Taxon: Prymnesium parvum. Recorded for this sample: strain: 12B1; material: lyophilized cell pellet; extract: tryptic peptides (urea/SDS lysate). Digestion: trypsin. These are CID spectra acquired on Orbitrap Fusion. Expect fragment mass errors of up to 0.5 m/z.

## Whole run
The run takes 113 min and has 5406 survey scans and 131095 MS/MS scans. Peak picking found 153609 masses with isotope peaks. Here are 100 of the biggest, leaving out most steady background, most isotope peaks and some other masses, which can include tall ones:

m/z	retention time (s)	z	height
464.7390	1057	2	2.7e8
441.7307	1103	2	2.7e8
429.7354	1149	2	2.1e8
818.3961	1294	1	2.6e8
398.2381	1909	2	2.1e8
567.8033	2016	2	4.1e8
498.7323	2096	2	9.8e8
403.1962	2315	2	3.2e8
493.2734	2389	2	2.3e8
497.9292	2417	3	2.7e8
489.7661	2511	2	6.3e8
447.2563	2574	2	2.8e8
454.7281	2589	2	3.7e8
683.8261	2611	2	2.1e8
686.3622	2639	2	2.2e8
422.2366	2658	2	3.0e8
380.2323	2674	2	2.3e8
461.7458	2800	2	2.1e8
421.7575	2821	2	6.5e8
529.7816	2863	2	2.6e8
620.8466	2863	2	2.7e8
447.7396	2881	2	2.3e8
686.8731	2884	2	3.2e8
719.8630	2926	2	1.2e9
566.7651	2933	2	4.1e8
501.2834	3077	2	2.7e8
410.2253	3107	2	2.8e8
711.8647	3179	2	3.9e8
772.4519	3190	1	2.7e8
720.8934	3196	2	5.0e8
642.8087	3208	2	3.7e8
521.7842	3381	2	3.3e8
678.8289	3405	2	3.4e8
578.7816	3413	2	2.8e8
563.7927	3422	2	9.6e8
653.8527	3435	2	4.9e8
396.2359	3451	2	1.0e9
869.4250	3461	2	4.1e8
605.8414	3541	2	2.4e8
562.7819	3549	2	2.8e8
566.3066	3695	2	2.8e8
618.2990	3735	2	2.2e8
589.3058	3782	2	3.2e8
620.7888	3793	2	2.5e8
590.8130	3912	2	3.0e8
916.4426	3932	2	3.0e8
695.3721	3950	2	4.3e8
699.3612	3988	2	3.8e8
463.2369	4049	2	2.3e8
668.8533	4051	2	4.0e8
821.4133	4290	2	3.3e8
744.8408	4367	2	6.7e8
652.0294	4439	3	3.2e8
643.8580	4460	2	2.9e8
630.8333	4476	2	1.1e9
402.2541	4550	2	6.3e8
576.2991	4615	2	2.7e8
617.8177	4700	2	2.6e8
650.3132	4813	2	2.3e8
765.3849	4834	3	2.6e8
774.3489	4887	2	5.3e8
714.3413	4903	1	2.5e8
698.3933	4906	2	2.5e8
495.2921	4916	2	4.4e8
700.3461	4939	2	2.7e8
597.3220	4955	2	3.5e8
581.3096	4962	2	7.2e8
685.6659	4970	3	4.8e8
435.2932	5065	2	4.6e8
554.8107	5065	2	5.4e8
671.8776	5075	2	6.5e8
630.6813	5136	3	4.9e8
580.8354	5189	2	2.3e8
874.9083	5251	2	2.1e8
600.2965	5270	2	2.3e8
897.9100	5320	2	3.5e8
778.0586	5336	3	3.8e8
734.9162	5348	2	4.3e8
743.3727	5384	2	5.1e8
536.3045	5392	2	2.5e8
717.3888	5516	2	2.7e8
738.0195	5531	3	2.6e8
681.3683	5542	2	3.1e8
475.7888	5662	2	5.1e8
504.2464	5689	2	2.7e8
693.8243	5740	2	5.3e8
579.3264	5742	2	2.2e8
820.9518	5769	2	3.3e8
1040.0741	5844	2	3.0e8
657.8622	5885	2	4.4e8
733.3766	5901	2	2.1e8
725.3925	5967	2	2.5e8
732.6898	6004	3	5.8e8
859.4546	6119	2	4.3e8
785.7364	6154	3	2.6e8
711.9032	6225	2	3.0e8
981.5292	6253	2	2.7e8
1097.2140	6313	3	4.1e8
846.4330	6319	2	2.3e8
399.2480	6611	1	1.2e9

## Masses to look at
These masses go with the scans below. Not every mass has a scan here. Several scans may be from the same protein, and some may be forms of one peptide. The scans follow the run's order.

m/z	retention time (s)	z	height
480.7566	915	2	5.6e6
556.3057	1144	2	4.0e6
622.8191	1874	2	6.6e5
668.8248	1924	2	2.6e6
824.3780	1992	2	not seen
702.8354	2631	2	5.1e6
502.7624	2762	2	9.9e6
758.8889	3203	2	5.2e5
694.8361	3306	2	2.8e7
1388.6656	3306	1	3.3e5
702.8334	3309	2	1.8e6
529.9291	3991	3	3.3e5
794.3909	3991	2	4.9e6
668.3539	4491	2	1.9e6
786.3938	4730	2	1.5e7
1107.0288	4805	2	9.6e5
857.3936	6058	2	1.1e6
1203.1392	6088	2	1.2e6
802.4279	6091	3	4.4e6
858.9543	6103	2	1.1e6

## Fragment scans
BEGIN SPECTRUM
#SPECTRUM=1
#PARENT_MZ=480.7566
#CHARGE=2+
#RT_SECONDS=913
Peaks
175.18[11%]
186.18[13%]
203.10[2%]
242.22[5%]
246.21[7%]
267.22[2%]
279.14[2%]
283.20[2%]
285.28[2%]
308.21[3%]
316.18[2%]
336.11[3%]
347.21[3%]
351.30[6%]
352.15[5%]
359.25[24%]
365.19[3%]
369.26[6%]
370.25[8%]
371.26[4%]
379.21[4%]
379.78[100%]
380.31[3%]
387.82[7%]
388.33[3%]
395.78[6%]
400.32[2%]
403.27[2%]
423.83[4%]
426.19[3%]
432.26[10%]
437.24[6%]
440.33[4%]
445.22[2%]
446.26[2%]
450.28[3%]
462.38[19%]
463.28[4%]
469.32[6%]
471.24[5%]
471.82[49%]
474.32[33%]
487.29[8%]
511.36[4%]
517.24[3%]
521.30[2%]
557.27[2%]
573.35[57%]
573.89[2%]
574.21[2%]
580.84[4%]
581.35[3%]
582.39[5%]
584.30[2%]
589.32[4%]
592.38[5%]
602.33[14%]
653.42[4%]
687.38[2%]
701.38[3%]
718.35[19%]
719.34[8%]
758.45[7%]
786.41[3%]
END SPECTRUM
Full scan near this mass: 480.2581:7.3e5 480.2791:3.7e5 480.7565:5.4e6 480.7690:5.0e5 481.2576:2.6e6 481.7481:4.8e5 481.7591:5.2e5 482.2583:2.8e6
Proposed peptide: SDGKVDLAR - near certain
Annotation: 175.18 y1+, 203.10 b2+, 246.21 y2+, 359.25 y3+, 370.25 b4-H2O+, 379.78 y7++, 388.33 b4+, 469.32 b5-H2O+, 471.82 precursor-H2O++, 474.32 y4+, 487.29 b5+, 573.35 y5+, 584.30 b6-H2O+, 602.33 b6+, 701.38 y6+, 786.41 b8+

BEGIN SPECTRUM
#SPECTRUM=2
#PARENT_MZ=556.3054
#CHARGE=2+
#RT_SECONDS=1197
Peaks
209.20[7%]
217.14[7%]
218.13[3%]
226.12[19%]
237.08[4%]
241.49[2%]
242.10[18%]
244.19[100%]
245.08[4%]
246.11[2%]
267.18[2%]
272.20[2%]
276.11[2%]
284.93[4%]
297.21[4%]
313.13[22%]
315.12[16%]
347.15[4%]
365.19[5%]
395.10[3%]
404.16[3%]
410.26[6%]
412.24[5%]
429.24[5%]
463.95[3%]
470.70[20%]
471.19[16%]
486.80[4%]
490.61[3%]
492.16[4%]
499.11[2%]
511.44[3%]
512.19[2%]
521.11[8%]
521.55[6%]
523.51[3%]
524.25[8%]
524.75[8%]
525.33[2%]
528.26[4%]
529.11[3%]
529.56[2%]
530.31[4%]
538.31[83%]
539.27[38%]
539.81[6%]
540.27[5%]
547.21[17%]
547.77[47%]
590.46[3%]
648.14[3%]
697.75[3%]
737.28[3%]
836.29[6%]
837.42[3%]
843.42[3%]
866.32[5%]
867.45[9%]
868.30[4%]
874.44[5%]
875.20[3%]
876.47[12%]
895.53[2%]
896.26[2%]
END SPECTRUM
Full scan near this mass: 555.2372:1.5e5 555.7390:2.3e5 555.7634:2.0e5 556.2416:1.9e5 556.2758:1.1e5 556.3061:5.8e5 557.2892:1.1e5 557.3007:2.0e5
Proposed peptide: unidentified

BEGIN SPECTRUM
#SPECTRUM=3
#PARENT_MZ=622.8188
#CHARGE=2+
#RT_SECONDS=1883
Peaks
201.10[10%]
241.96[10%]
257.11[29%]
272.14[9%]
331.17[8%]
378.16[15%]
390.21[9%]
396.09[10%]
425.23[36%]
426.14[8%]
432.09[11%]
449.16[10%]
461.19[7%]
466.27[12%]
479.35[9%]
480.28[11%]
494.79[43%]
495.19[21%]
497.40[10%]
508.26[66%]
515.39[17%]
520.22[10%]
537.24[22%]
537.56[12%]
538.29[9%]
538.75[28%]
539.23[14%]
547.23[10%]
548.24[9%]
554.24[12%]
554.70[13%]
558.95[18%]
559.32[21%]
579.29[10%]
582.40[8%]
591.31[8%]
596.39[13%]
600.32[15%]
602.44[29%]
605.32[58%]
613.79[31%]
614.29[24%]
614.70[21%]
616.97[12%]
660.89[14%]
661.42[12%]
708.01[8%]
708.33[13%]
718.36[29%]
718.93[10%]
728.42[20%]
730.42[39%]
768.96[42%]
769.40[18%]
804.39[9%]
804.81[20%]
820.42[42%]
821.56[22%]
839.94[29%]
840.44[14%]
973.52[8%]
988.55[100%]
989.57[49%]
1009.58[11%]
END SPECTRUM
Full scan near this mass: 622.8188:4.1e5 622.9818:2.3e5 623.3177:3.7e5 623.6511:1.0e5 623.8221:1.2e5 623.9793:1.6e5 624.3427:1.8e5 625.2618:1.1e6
Proposed peptide: GAQPAPDAPPAPR - likely
Annotation: 257.11 b3+, 272.14 y2+, 425.23 b5+, 426.14 b5+ M+1, 494.79 y10++, 537.24 y5+, 558.95 y11++, 591.31 y6-NH3+, 613.79 precursor-H2O++, 708.33 b8+, 820.42 y8+, 821.56 y8+ M+1, 973.52 b11+, 988.55 y10+, 989.57 y10+ M+1

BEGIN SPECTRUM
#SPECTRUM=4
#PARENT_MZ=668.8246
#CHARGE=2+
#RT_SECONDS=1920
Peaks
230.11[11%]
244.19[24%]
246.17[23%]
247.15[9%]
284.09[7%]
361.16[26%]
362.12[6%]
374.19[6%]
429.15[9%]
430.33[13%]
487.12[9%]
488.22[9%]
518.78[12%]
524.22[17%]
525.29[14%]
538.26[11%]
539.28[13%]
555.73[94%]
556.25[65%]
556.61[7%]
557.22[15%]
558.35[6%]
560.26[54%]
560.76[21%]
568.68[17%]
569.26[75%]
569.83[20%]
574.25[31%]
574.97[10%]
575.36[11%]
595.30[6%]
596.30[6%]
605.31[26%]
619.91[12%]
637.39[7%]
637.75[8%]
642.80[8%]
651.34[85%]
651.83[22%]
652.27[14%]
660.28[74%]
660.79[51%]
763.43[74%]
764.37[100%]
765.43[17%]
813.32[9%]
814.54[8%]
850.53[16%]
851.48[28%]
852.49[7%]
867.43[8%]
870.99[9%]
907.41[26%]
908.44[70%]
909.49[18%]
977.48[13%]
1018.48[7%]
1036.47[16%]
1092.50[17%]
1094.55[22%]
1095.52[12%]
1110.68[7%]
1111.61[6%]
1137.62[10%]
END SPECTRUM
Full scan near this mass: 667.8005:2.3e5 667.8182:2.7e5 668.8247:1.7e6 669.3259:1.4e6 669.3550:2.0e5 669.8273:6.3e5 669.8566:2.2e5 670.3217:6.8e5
Proposed peptide: VTTQGSPAAYDAR - near certain
Annotation: 246.17 y2+, 284.09 b3-H2O+, 361.16 y3+, 362.12 y3+ M+1, 430.33 b4+, 487.12 b5+, 524.22 y4+, 556.25 b6-H2O+, 569.26 y11++, 574.25 b6+, 595.30 y5+, 660.28 precursor-H2O++, 660.79 precursor-NH3++, 763.43 y7+, 813.32 b9+, 850.53 y8+, 907.41 y9+, 1018.48 y10-NH3+

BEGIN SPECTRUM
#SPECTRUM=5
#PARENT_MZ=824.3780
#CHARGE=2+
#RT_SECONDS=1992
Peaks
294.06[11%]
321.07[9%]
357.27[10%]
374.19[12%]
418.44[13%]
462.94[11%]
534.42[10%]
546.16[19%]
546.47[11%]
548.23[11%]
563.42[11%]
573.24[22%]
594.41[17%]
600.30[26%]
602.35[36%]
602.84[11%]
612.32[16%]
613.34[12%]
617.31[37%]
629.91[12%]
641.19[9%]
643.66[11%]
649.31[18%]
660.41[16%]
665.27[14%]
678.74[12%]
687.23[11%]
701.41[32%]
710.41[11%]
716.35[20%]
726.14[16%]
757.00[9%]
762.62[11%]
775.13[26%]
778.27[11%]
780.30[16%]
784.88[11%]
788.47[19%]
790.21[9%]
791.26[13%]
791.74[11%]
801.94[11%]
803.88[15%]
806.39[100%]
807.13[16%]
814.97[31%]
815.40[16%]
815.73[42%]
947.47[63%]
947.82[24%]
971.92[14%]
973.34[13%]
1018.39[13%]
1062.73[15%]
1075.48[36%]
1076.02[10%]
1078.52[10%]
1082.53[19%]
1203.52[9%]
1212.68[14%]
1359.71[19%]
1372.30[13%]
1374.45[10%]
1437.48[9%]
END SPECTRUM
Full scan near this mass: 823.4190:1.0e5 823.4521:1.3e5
Proposed peptide: ESVEQGAGSSVAQENR - near certain
Annotation: 546.16 y4+, 573.24 b5+, 600.30 y5-NH3+, 602.35 y12++, 612.32 b6-H2O+, 617.31 y5+, 701.41 b7+, 716.35 y6+, 815.73 precursor-H2O++, 947.47 y9+, 1018.39 y10+, 1075.48 y11+, 1203.52 y12+, 1359.71 b14+

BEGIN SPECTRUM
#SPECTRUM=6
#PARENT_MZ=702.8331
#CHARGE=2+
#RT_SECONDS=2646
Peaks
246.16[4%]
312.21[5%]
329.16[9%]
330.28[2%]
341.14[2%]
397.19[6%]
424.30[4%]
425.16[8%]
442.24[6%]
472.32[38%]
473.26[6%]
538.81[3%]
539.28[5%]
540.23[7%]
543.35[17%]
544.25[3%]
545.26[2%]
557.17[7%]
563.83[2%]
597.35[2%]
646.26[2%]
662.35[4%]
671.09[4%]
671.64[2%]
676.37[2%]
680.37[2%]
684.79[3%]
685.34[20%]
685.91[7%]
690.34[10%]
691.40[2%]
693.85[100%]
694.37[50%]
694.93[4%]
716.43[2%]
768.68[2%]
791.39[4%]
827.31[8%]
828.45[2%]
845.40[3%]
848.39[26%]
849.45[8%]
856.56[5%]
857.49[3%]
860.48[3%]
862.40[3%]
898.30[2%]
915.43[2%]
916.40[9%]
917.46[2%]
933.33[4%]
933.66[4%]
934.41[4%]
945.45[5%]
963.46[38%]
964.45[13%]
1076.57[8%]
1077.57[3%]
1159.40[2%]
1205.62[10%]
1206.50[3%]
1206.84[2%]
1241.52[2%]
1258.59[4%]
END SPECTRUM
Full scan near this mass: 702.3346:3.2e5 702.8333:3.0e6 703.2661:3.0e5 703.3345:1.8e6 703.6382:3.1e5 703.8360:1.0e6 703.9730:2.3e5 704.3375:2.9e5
Proposed peptide: QAEIDGTM(ox)APEVK - near certain
Annotation: 246.16 y2+, 312.21 b3-NH3+, 329.16 b3+, 424.30 b4-H2O+, 425.16 b4-NH3+, 442.24 b4+, 472.32 y4+, 473.26 y4+ M+1, 538.81 y10++, 539.28 b5-H2O+, 540.23 b5-NH3+, 543.35 y5+, 544.25 y5+ M+1, 557.17 b5+, 597.35 b6-NH3+, 690.34 y6+, 691.40 y6+ M+1, 693.85 precursor-H2O++, 791.39 y7+, 845.40 b8-NH3+, 848.39 y8+, 849.45 y8+ M+1, 862.40 b8+, 915.43 b9-H2O+, 916.40 b9-NH3+, 917.46 b9-NH3+ M+1, 933.33 b9+, 945.45 y9-H2O+, 963.46 y9+, 964.45 y9+ M+1, 1076.57 y10+, 1077.57 y10+ M+1, 1159.40 b11+, 1205.62 y11+, 1206.50 y11+ M+1, 1241.52 b12-NH3+

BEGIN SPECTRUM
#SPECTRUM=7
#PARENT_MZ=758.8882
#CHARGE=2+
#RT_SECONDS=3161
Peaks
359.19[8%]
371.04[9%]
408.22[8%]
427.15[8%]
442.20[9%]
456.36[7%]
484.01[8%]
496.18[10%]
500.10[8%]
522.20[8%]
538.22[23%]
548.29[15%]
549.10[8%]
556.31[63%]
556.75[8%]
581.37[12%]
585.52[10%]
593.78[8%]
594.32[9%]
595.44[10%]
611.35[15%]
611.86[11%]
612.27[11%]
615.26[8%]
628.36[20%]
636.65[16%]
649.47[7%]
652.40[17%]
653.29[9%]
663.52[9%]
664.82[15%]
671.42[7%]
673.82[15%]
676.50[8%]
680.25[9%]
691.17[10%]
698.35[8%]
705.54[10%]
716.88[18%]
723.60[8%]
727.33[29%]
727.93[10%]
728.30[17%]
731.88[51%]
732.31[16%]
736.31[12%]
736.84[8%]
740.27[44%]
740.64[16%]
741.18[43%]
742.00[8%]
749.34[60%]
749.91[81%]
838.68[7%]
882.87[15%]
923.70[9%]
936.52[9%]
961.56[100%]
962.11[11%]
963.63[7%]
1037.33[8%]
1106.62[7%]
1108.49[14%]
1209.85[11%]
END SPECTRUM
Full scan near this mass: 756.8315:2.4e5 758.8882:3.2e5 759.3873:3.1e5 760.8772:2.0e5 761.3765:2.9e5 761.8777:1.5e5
Proposed peptide: IGHTFPPSPATYTK - near certain
Annotation: 538.22 b5-H2O+, 556.31 b5+, 673.82 y12++, 680.25 y6+, 732.31 b7-H2O+, 749.91 precursor-H2O++, 961.56 y9+, 1106.62 b11+, 1108.49 y10+

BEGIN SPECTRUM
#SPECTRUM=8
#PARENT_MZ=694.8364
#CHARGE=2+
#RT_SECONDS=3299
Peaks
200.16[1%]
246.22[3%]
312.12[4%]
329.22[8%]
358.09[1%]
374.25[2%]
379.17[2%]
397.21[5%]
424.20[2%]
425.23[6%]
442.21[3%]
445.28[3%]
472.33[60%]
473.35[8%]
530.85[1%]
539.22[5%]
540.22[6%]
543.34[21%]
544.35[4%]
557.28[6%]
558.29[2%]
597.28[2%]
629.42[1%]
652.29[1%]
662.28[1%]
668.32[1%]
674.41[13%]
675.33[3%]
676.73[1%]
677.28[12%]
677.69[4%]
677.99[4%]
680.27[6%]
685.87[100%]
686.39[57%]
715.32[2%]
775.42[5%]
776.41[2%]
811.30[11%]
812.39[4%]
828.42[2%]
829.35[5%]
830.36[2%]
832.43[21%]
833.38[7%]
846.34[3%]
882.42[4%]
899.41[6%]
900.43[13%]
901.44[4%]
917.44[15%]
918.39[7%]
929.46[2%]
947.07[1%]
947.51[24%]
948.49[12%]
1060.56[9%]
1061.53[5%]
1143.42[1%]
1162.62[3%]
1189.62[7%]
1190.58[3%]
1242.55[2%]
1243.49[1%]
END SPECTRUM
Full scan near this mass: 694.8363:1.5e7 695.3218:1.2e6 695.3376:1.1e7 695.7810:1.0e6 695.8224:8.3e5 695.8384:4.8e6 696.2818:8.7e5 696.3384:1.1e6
Against scan 6, the neutral mass is about 15.99 Da lighter. The peaks in common include scan 6's b3+, b4+, b5+, y2+, y4+ and y5+. Moved by the same mass: that scan's b8+ to 846.34, b9+ to 917.44, y6+ to 674.41, y7+ to 775.42, y8+ to 832.43.
Proposed peptide: QAEIDGTMAPEVK - near certain
Annotation: 200.16 b2+, 246.22 y2+, 312.12 b3-NH3+, 329.22 b3+, 425.23 b4-NH3+, 442.21 b4+, 472.33 y4+, 473.35 y4+ M+1, 539.22 b5-H2O+, 540.22 b5-NH3+, 543.34 y5+, 544.35 y5+ M+1, 557.28 b5+, 558.29 b5+ M+1, 674.41 y6+, 675.33 y6+ M+1, 685.87 precursor-H2O++, 715.32 b7+, 775.42 y7+, 776.41 y7+ M+1, 828.42 b8-H2O+, 829.35 b8-NH3+, 830.36 b8-NH3+ M+1, 832.43 y8+, 833.38 y8+ M+1, 846.34 b8+, 899.41 b9-H2O+, 900.43 b9-NH3+, 901.44 b9-NH3+ M+1, 917.44 b9+, 918.39 b9+ M+1, 947.51 y9+, 948.49 y9+ M+1, 1060.56 y10+, 1061.53 y10+ M+1, 1189.62 y11+, 1190.58 y11+ M+1

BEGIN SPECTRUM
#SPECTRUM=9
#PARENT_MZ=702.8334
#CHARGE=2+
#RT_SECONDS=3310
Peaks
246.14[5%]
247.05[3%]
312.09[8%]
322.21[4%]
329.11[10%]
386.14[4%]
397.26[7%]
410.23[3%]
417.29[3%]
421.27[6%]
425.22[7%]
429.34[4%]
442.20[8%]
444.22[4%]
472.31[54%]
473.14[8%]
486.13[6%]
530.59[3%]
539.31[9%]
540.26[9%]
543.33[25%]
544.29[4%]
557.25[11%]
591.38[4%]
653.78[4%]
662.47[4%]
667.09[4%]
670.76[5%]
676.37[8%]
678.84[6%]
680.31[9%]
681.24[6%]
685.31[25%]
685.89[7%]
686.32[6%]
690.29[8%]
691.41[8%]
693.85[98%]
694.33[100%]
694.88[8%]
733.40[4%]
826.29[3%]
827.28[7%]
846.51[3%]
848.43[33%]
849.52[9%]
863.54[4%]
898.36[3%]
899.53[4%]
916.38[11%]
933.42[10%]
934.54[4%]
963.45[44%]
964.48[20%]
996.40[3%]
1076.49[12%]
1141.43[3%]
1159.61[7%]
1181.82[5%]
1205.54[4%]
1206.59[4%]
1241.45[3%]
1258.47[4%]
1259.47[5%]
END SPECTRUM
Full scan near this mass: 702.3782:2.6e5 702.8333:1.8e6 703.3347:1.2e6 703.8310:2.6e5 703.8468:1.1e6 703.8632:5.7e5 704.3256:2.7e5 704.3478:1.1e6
The same precursor as scan 6, but 11 min later. Shared peaks include scan 6's y2+, y4+, y5+, y6+, y8+, y9+, y10+ and y11+.
Proposed peptide: QAEIDGTM(ox)APEVK - near certain
Annotation: 246.14 y2+, 312.09 b3-NH3+, 329.11 b3+, 425.22 b4-NH3+, 442.20 b4+, 472.31 y4+, 473.14 y4+ M+1, 543.33 y5+, 544.29 y5+ M+1, 557.25 b5+, 690.29 y6+, 693.85 precursor-H2O++, 848.43 y8+, 849.52 y8+ M+1, 916.38 b9-NH3+, 933.42 b9+, 934.54 b9+ M+1, 963.45 y9+, 964.48 y9+ M+1, 1076.49 y10+, 1141.43 b11-H2O+, 1159.61 b11+, 1205.54 y11+, 1241.45 b12-NH3+, 1258.47 b12+

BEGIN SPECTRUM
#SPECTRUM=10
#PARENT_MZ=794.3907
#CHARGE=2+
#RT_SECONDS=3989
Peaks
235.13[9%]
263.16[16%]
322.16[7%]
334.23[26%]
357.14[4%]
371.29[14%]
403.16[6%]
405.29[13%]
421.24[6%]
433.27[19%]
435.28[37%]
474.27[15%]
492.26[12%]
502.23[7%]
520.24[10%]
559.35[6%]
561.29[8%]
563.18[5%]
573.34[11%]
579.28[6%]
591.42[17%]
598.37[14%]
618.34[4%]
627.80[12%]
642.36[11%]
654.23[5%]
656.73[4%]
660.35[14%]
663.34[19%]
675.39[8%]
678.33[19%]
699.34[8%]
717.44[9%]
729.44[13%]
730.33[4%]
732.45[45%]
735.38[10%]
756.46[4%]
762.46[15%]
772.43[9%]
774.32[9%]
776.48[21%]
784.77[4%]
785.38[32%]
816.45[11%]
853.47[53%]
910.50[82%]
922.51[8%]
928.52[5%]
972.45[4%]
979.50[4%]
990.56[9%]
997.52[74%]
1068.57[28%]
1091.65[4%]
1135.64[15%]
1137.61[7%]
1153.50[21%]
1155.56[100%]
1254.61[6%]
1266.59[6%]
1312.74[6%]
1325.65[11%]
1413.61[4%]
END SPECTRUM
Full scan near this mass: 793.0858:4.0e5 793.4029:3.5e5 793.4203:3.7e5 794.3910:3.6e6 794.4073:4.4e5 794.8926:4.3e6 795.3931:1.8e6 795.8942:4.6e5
Proposed peptide: YVAVSASGGPTYLM(ox)R - near certain
Annotation: 235.13 a2+, 263.16 b2+, 322.16 y2+, 334.23 b3+, 405.29 a4+, 433.27 b4+, 435.28 y3+, 492.26 a5+, 502.23 b5-H2O+, 520.24 b5+, 573.34 b6-H2O+, 591.42 b6+, 598.37 y4+, 627.80 y12++, 660.35 b7-H2O+, 663.34 y13++, 678.33 b7+, 699.34 y5+, 717.44 b8-H2O+, 735.38 b8+, 785.38 precursor-H2O++, 853.47 y7+, 910.50 y8+, 972.45 b11-H2O+, 979.50 y9-H2O+, 990.56 b11+, 997.52 y9+, 1068.57 y10+, 1135.64 b12-H2O+, 1137.61 y11-H2O+, 1153.50 b12+, 1155.56 y11+, 1254.61 y12+, 1266.59 b13+, 1325.65 y13+, 1413.61 b14+

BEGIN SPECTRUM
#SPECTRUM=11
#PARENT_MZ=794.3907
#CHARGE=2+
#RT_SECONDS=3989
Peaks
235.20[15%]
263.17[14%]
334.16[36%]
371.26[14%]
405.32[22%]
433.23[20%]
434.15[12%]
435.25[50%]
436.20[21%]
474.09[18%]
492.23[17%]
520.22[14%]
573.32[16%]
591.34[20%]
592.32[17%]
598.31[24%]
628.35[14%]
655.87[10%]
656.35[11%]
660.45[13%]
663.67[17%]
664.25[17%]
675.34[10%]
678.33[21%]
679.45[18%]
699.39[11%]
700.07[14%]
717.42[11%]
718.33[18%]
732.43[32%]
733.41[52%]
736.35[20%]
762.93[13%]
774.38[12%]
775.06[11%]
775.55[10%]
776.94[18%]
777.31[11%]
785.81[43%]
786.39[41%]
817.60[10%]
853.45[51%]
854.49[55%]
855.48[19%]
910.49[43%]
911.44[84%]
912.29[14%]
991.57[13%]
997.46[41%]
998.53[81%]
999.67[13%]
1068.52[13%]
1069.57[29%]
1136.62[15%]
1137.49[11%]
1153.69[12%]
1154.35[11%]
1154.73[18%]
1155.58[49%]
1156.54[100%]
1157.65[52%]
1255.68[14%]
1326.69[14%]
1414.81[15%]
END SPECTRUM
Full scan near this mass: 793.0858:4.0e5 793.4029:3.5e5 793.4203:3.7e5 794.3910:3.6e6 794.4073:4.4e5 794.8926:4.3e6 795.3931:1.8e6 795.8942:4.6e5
Same precursor as scan 10 and at about the same time. Shared peaks include scan 10's y3+, y4+, y5+, y7+, y8+, y9+, y10+ and y11+.
Proposed peptide: YVAVSASGGPTYLM(ox)R - near certain
Annotation: 235.20 a2+, 263.17 b2+, 334.16 b3+, 405.32 a4+, 433.23 b4+, 435.25 y3+, 492.23 a5+, 520.22 b5+, 573.32 b6-H2O+, 591.34 b6+, 598.31 y4+, 678.33 b7+, 699.39 y5+, 717.42 b8-H2O+, 774.38 b9-H2O+, 785.81 precursor-H2O++, 853.45 y7+, 910.49 y8+, 997.46 y9+, 1068.52 y10+, 1153.69 b12+, 1155.58 y11+

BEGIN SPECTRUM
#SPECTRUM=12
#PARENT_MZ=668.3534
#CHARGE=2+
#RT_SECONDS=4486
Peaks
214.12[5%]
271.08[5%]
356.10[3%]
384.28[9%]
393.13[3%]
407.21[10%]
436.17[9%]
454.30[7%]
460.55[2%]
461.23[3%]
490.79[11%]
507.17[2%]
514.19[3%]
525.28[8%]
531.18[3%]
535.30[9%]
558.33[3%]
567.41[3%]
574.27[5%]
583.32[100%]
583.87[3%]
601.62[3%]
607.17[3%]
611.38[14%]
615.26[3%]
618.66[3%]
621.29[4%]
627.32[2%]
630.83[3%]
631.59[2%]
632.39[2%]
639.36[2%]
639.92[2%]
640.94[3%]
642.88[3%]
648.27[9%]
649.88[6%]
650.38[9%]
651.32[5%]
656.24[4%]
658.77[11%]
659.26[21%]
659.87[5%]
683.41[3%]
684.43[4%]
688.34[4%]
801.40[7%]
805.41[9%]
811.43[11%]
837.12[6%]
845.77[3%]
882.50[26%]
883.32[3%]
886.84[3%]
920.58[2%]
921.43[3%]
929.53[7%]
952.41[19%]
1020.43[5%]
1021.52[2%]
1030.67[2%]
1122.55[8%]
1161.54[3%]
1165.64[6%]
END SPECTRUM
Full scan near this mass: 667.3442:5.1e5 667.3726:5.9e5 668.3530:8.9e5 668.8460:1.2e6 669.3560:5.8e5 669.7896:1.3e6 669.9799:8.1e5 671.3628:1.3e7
Proposed peptide: VAPSVAYIQTMR - near certain
Annotation: 407.21 y3+, 436.17 b5-H2O+, 454.30 b5+, 525.28 b6+, 535.30 y4+, 583.32 y10++, 648.27 y5+, 659.26 precursor-H2O++, 688.34 b7+, 801.40 b8+, 811.43 y6+, 882.50 y7+, 883.32 y7+ M+1, 929.53 b9+, 1030.67 b10+, 1161.54 b11+, 1165.64 y10+

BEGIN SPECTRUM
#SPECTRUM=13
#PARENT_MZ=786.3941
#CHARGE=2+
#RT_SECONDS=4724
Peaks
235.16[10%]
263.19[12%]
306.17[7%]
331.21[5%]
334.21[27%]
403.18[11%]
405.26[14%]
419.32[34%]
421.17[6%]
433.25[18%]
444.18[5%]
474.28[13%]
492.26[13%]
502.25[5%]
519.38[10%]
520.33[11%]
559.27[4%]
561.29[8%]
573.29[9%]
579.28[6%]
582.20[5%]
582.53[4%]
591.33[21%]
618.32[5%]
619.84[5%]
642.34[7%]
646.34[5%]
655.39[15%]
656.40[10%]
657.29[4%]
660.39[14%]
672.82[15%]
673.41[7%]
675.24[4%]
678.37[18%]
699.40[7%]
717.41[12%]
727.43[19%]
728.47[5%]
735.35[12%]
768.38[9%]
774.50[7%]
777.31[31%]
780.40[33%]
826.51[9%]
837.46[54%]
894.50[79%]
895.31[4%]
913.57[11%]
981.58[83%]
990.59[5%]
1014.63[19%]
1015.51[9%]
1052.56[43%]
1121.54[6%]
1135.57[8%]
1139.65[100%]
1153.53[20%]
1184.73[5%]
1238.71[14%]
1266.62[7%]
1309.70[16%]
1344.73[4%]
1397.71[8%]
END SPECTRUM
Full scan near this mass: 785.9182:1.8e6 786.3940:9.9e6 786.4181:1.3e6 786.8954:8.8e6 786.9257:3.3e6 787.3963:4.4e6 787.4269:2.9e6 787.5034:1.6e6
Relative to scan 10, this peptide measures about 15.99 Da lighter. The peaks in common include scan 10's b4+, b5+, b6+, b7+, b8+, b11+, b12+ and b13+. Shifted by that mass: that scan's b14+ to 1397.71, y3+ to 419.32, y4+ to 582.20, y7+ to 837.46, y8+ to 894.50.
Proposed peptide: YVAVSASGGPTYLMR - near certain
Annotation: 235.16 a2+, 263.19 b2+, 334.21 b3+, 405.26 a4+, 419.32 y3+, 433.25 b4+, 492.26 a5+, 502.25 b5-H2O+, 520.33 b5+, 561.29 y11-H2O++, 573.29 b6-H2O+, 582.20 y4+, 591.33 b6+, 619.84 y12++, 646.34 y13-H2O++, 655.39 y13++, 660.39 b7-H2O+, 678.37 b7+, 717.41 b8-H2O+, 735.35 b8+, 774.50 b9-H2O+, 777.31 precursor-H2O++, 780.40 y6+, 837.46 y7+, 894.50 y8+, 895.31 y8+ M+1, 981.58 y9+, 990.59 b11+, 1052.56 y10+, 1121.54 y11-H2O+, 1135.57 b12-H2O+, 1139.65 y11+, 1153.53 b12+, 1238.71 y12+, 1266.62 b13+, 1309.70 y13+, 1397.71 b14+

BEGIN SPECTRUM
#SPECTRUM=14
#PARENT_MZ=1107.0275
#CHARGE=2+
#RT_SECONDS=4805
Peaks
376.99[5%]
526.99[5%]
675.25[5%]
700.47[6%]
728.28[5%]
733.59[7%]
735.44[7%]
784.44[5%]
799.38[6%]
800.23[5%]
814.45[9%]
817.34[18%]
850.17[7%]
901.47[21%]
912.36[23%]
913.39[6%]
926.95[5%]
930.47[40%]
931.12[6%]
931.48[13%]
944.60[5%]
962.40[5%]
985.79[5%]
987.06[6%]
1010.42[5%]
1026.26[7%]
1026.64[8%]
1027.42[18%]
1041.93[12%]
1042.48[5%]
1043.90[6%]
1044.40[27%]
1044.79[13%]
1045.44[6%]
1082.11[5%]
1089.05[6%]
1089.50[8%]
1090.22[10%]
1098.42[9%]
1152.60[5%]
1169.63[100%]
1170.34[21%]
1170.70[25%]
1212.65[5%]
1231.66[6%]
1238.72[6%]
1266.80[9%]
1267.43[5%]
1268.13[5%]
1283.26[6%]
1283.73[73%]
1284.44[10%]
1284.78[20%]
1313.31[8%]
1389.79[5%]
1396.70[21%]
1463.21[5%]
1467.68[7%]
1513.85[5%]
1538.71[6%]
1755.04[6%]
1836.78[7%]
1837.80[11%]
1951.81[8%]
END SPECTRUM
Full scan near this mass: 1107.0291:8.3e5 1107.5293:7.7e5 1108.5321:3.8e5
Proposed peptide: GC(cam)IQTDAAINPGNSGGPLLDSR - near certain
Annotation: 675.25 b6+, 700.47 y6+, 728.28 b7-H2O+, 799.38 b8-H2O+, 814.45 y8+, 817.34 b8+, 901.47 y9+, 912.36 b9-H2O+, 930.47 b9+, 1027.42 b10-NH3+, 1044.40 b10+, 1152.60 y12-NH3+, 1169.63 y12+, 1283.73 y13+, 1396.70 y14+, 1467.68 y15+, 1538.71 y16+, 1836.78 b19+, 1951.81 b20+

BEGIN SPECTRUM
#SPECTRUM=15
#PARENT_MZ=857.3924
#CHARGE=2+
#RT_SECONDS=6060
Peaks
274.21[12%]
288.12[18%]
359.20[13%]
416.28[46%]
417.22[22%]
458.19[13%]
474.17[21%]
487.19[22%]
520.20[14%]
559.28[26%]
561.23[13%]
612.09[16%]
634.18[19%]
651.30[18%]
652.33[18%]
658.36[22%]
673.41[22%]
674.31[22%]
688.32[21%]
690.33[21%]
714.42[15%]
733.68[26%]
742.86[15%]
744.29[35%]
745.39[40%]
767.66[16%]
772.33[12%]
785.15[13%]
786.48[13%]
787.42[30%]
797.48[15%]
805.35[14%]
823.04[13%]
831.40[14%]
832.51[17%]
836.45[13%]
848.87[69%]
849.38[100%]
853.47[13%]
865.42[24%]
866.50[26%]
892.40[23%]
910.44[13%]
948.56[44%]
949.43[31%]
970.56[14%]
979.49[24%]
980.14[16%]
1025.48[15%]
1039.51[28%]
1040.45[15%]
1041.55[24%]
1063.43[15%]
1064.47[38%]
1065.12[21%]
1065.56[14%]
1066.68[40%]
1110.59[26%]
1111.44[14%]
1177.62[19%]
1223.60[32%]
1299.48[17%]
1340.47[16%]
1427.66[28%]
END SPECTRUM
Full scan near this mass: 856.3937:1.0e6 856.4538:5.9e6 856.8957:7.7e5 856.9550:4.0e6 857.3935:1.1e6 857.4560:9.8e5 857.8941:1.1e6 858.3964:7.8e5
Proposed peptide: TWSYLDGFADAAGPSR - near certain
Annotation: 288.12 b2+, 359.20 y3+, 416.28 y4+, 487.19 y5+, 520.20 b4-H2O+, 651.30 b5+, 673.41 y7+, 744.29 y8+, 805.35 b7-H2O+, 848.87 precursor-H2O++, 849.38 precursor-NH3++, 948.56 y10+, 949.43 y10+ M+1, 970.56 b8+, 1041.55 b9+, 1063.43 y11+

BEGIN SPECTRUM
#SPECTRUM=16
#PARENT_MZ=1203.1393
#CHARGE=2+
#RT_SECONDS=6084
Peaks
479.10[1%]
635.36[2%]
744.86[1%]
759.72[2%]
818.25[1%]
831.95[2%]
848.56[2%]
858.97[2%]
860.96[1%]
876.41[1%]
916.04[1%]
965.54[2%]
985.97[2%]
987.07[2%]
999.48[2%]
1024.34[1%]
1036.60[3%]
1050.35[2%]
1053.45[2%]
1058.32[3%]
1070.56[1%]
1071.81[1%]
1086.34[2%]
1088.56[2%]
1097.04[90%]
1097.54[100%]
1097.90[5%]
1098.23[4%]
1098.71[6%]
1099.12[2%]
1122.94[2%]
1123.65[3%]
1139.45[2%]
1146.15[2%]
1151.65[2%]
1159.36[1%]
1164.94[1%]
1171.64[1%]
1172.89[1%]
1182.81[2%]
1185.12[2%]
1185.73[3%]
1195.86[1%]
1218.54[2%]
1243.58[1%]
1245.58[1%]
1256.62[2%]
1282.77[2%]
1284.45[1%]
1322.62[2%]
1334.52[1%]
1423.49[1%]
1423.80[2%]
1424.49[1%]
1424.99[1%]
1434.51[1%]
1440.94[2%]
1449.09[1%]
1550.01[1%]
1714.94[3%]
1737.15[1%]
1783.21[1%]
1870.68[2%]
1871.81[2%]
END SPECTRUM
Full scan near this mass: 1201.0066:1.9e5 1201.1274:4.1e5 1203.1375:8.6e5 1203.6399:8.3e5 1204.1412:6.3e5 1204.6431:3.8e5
Proposed peptide: LVPPQGVQYTQASAGTTASFLLR - very likely
Annotation: 635.36 y5+, 1036.60 y10+, 1097.54 y21++, 1123.65 y11+, 1282.77 b12+, 1322.62 y13+, 1714.94 y16+

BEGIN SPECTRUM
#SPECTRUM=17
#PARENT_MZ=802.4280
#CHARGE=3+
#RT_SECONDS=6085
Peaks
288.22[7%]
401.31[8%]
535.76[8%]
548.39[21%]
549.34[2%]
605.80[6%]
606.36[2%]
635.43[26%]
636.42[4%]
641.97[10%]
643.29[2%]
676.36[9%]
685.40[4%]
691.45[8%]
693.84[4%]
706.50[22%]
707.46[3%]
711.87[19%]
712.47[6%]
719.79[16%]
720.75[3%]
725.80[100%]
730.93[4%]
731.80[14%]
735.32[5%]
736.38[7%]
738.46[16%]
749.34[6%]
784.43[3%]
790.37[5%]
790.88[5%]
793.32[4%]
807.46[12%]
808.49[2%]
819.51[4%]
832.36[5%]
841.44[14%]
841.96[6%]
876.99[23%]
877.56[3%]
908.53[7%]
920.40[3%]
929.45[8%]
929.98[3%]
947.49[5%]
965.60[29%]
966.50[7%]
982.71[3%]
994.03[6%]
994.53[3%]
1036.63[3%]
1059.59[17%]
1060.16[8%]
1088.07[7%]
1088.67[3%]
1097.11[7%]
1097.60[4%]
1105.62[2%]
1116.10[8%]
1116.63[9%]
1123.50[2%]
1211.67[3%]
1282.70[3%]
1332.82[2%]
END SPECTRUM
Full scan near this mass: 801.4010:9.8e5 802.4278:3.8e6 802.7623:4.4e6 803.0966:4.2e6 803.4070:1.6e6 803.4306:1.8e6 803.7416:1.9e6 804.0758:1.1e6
Same neutral mass as scan 16, in a different charge state and at about the same time. Shared peaks include scan 16's b12+, y5+, y10+ and y21++.
Proposed peptide: LVPPQGVQYTQASAGTTASFLLR - near certain
Annotation: 288.22 y2+, 401.31 y3+, 548.39 y4+, 549.34 y4+ M+1, 606.36 b11++, 635.43 y5+, 636.42 y5+ M+1, 641.97 b12++, 676.36 b13-H2O++, 685.40 b13++, 691.45 b7+, 706.50 y6+, 707.46 y6+ M+1, 711.87 b14-H2O++, 807.46 y7+, 808.49 y7+ M+1, 819.51 b8+, 841.44 b17-H2O++, 876.99 b18-H2O++, 908.53 y8+, 965.60 y9+, 966.50 y9+ M+1, 982.71 b9+, 994.03 b20-H2O++, 1036.63 y10+, 1059.59 b21++, 1097.11 y21++, 1105.62 y11-H2O+, 1116.10 b22++, 1211.67 b11+, 1282.70 b12+

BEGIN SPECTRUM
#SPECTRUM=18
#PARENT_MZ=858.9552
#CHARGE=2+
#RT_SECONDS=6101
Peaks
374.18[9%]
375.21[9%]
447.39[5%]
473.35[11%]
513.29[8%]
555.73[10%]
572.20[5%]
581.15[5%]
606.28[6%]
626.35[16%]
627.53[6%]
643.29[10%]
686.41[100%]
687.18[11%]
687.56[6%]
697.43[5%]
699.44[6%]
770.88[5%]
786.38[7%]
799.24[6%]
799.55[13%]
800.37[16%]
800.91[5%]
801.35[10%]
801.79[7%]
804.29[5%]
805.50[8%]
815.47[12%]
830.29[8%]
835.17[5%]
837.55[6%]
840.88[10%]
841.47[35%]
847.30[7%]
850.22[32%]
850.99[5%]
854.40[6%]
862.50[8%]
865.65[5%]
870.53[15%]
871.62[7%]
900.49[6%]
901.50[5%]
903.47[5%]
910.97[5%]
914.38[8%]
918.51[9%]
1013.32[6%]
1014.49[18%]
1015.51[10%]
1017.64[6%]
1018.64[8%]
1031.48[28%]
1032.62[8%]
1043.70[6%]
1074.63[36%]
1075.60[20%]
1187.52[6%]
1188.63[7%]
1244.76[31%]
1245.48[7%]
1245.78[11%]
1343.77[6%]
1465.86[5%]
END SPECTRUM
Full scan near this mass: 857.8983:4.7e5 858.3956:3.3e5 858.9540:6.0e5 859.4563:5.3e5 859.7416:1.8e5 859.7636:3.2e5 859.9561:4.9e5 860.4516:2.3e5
Proposed peptide: MAGNVGIGFAIPVDTVR - near certain
Annotation: 374.18 b4+, 375.21 y3+, 473.35 b5+ or y4-NH3+, 513.29 b6-NH3+, 626.35 b7-NH3+, 627.53 b7-NH3+ M+1, 643.29 b7+, 686.41 y6+, 799.55 y7+, 847.30 b9+, 850.22 precursor-H2O++, 870.53 y8+, 871.62 y8+ M+1, 900.49 b10-H2O+, 918.51 b10+, 1014.49 b11-NH3+, 1015.51 b11-NH3+ M+1, 1017.64 y9+, 1031.48 b11+, 1032.62 b11+ M+1, 1074.63 y10+, 1075.60 y10+ M+1, 1244.76 y12+, 1343.77 y13+

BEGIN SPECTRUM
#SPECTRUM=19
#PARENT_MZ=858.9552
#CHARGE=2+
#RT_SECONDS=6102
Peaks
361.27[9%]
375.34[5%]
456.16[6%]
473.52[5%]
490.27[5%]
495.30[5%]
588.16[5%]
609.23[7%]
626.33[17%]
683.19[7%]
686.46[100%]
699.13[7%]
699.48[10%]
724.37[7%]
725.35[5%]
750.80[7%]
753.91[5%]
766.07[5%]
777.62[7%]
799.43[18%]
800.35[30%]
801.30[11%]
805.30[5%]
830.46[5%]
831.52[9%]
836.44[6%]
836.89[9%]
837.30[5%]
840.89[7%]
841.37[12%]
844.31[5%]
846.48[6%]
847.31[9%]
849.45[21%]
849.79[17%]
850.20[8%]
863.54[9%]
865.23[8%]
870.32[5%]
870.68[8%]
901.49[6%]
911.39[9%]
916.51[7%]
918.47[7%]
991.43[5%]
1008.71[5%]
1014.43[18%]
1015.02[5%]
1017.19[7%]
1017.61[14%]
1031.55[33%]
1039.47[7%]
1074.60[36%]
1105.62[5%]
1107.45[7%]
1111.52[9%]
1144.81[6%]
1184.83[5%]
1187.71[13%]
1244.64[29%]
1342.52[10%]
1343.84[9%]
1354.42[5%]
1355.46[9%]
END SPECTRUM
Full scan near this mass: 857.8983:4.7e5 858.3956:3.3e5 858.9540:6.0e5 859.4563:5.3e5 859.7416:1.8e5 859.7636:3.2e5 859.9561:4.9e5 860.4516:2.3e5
The same precursor as scan 18 and at about the same time. Shared peaks include that scan's y3+, y6+, y7+, y8+, y9+, y10+, y12+ and y13+.
Proposed peptide: MAGNVGIGFAIPVDTVR - near certain
Annotation: 375.34 y3+, 456.16 b5-NH3+, 490.27 y4+, 626.33 b7-NH3+, 683.19 b8-NH3+, 686.46 y6+, 799.43 y7+, 830.46 b9-NH3+, 847.31 b9+, 849.79 precursor-H2O++, 870.68 y8+, 901.49 b10-NH3+, 918.47 b10+, 1014.43 b11-NH3+, 1017.61 y9+, 1031.55 b11+, 1074.60 y10+, 1111.52 b12-NH3+, 1187.71 y11+, 1244.64 y12+, 1342.52 b14+, 1343.84 y13+

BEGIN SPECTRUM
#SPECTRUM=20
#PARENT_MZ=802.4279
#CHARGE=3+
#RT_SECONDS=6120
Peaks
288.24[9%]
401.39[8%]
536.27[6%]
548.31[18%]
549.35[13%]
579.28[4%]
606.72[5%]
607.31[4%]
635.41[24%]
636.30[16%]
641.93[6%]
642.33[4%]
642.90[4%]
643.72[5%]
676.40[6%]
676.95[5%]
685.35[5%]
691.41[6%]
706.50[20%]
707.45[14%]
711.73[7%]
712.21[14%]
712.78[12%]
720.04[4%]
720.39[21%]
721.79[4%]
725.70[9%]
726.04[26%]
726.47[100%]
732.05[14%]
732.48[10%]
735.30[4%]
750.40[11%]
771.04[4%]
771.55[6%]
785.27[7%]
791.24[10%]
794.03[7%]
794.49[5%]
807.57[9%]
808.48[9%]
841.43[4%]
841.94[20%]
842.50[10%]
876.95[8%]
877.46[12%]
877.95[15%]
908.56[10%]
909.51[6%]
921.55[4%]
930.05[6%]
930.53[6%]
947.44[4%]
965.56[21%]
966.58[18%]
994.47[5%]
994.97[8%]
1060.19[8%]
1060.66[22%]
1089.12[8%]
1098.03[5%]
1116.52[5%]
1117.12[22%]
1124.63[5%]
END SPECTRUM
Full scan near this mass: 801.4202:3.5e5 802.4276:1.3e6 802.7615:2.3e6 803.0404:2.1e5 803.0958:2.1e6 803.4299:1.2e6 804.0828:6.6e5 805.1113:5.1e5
Same precursor as scan 17. Recurring here: scan 17's y2+, y3+, y4+, y5+, y6+, y7+, y8+ and y9+.
Proposed peptide: LVPPQGVQYTQASAGTTASFLLR - near certain
Annotation: 288.24 y2+, 401.39 y3+, 548.31 y4+, 635.41 y5+, 641.93 b12++, 676.40 b13-H2O++, 685.35 b13++, 691.41 b7+, 706.50 y6+, 794.03 y15++, 807.57 y7+, 841.43 b17-H2O++, 876.95 b18-H2O++, 908.56 y8+, 909.51 y8+ M+1, 965.56 y9+

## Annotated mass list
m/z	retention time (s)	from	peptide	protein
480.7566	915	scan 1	SDGKVDLAR	Uncharacterized protein (A0AB34J760)
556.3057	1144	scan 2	unknown	-
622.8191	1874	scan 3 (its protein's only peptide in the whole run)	GAQPAPDAPPAPR (uncertain)	Major facilitator superfamily (MFS) profile domain-containing protein (A0AB34K7C3), if the peptide is right (rests on one peptide)
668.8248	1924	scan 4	VTTQGSPAAYDAR	PDZ domain-containing protein (A0AB34K522)
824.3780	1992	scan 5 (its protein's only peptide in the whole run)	ESVEQGAGSSVAQENR	Cilia- and flagella-associated protein 58 central coiled coil domain-containing protein (A0AB34JSE7) (rests on one peptide)
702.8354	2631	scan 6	QAEIDGTM(ox)APEVK	Uncharacterized protein (A0AB34J760)
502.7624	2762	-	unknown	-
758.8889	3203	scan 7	IGHTFPPSPATYTK	Uncharacterized protein (A0AB34J760)
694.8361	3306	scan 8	QAEIDGTMAPEVK	Uncharacterized protein (A0AB34J760)
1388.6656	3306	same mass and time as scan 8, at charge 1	QAEIDGTMAPEVK	Uncharacterized protein (A0AB34J760)
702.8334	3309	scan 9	QAEIDGTM(ox)APEVK	Uncharacterized protein (A0AB34J760)
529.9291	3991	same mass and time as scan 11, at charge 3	YVAVSASGGPTYLM(ox)R	Uncharacterized protein (A0AB34J760)
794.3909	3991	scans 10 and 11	YVAVSASGGPTYLM(ox)R	Uncharacterized protein (A0AB34J760)
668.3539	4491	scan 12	VAPSVAYIQTMR	PDZ domain-containing protein (A0AB34K522)
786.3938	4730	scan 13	YVAVSASGGPTYLMR	Uncharacterized protein (A0AB34J760)
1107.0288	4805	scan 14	GC(cam)IQTDAAINPGNSGGPLLDSR	PDZ domain-containing protein (A0AB34K522)
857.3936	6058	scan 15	TWSYLDGFADAAGPSR	RRM domain-containing protein (A0AB34IVB2)
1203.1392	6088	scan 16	LVPPQGVQYTQASAGTTASFLLR	Uncharacterized protein (A0AB34J760)
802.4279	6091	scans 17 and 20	LVPPQGVQYTQASAGTTASFLLR	Uncharacterized protein (A0AB34J760)
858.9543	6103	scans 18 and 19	MAGNVGIGFAIPVDTVR	PDZ domain-containing protein (A0AB34K522)

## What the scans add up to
- Scans 1, 6, 7, 8, 9, 10, 11, 13, 16, 17 and 20: 5 peptides of Uncharacterized protein (AB1Y20_004177, A0AB34J760). These scans cover residues 37-59, 71-83, 97-120 and 161-174 of its 313 residues.
- Scans 4, 12, 14, 18 and 19: 4 peptides of PDZ domain-containing protein (AB1Y20_000317, A0AB34K522). These scans cover residues 96-107, 159-171, 247-268 and 286-302 of its 433 residues.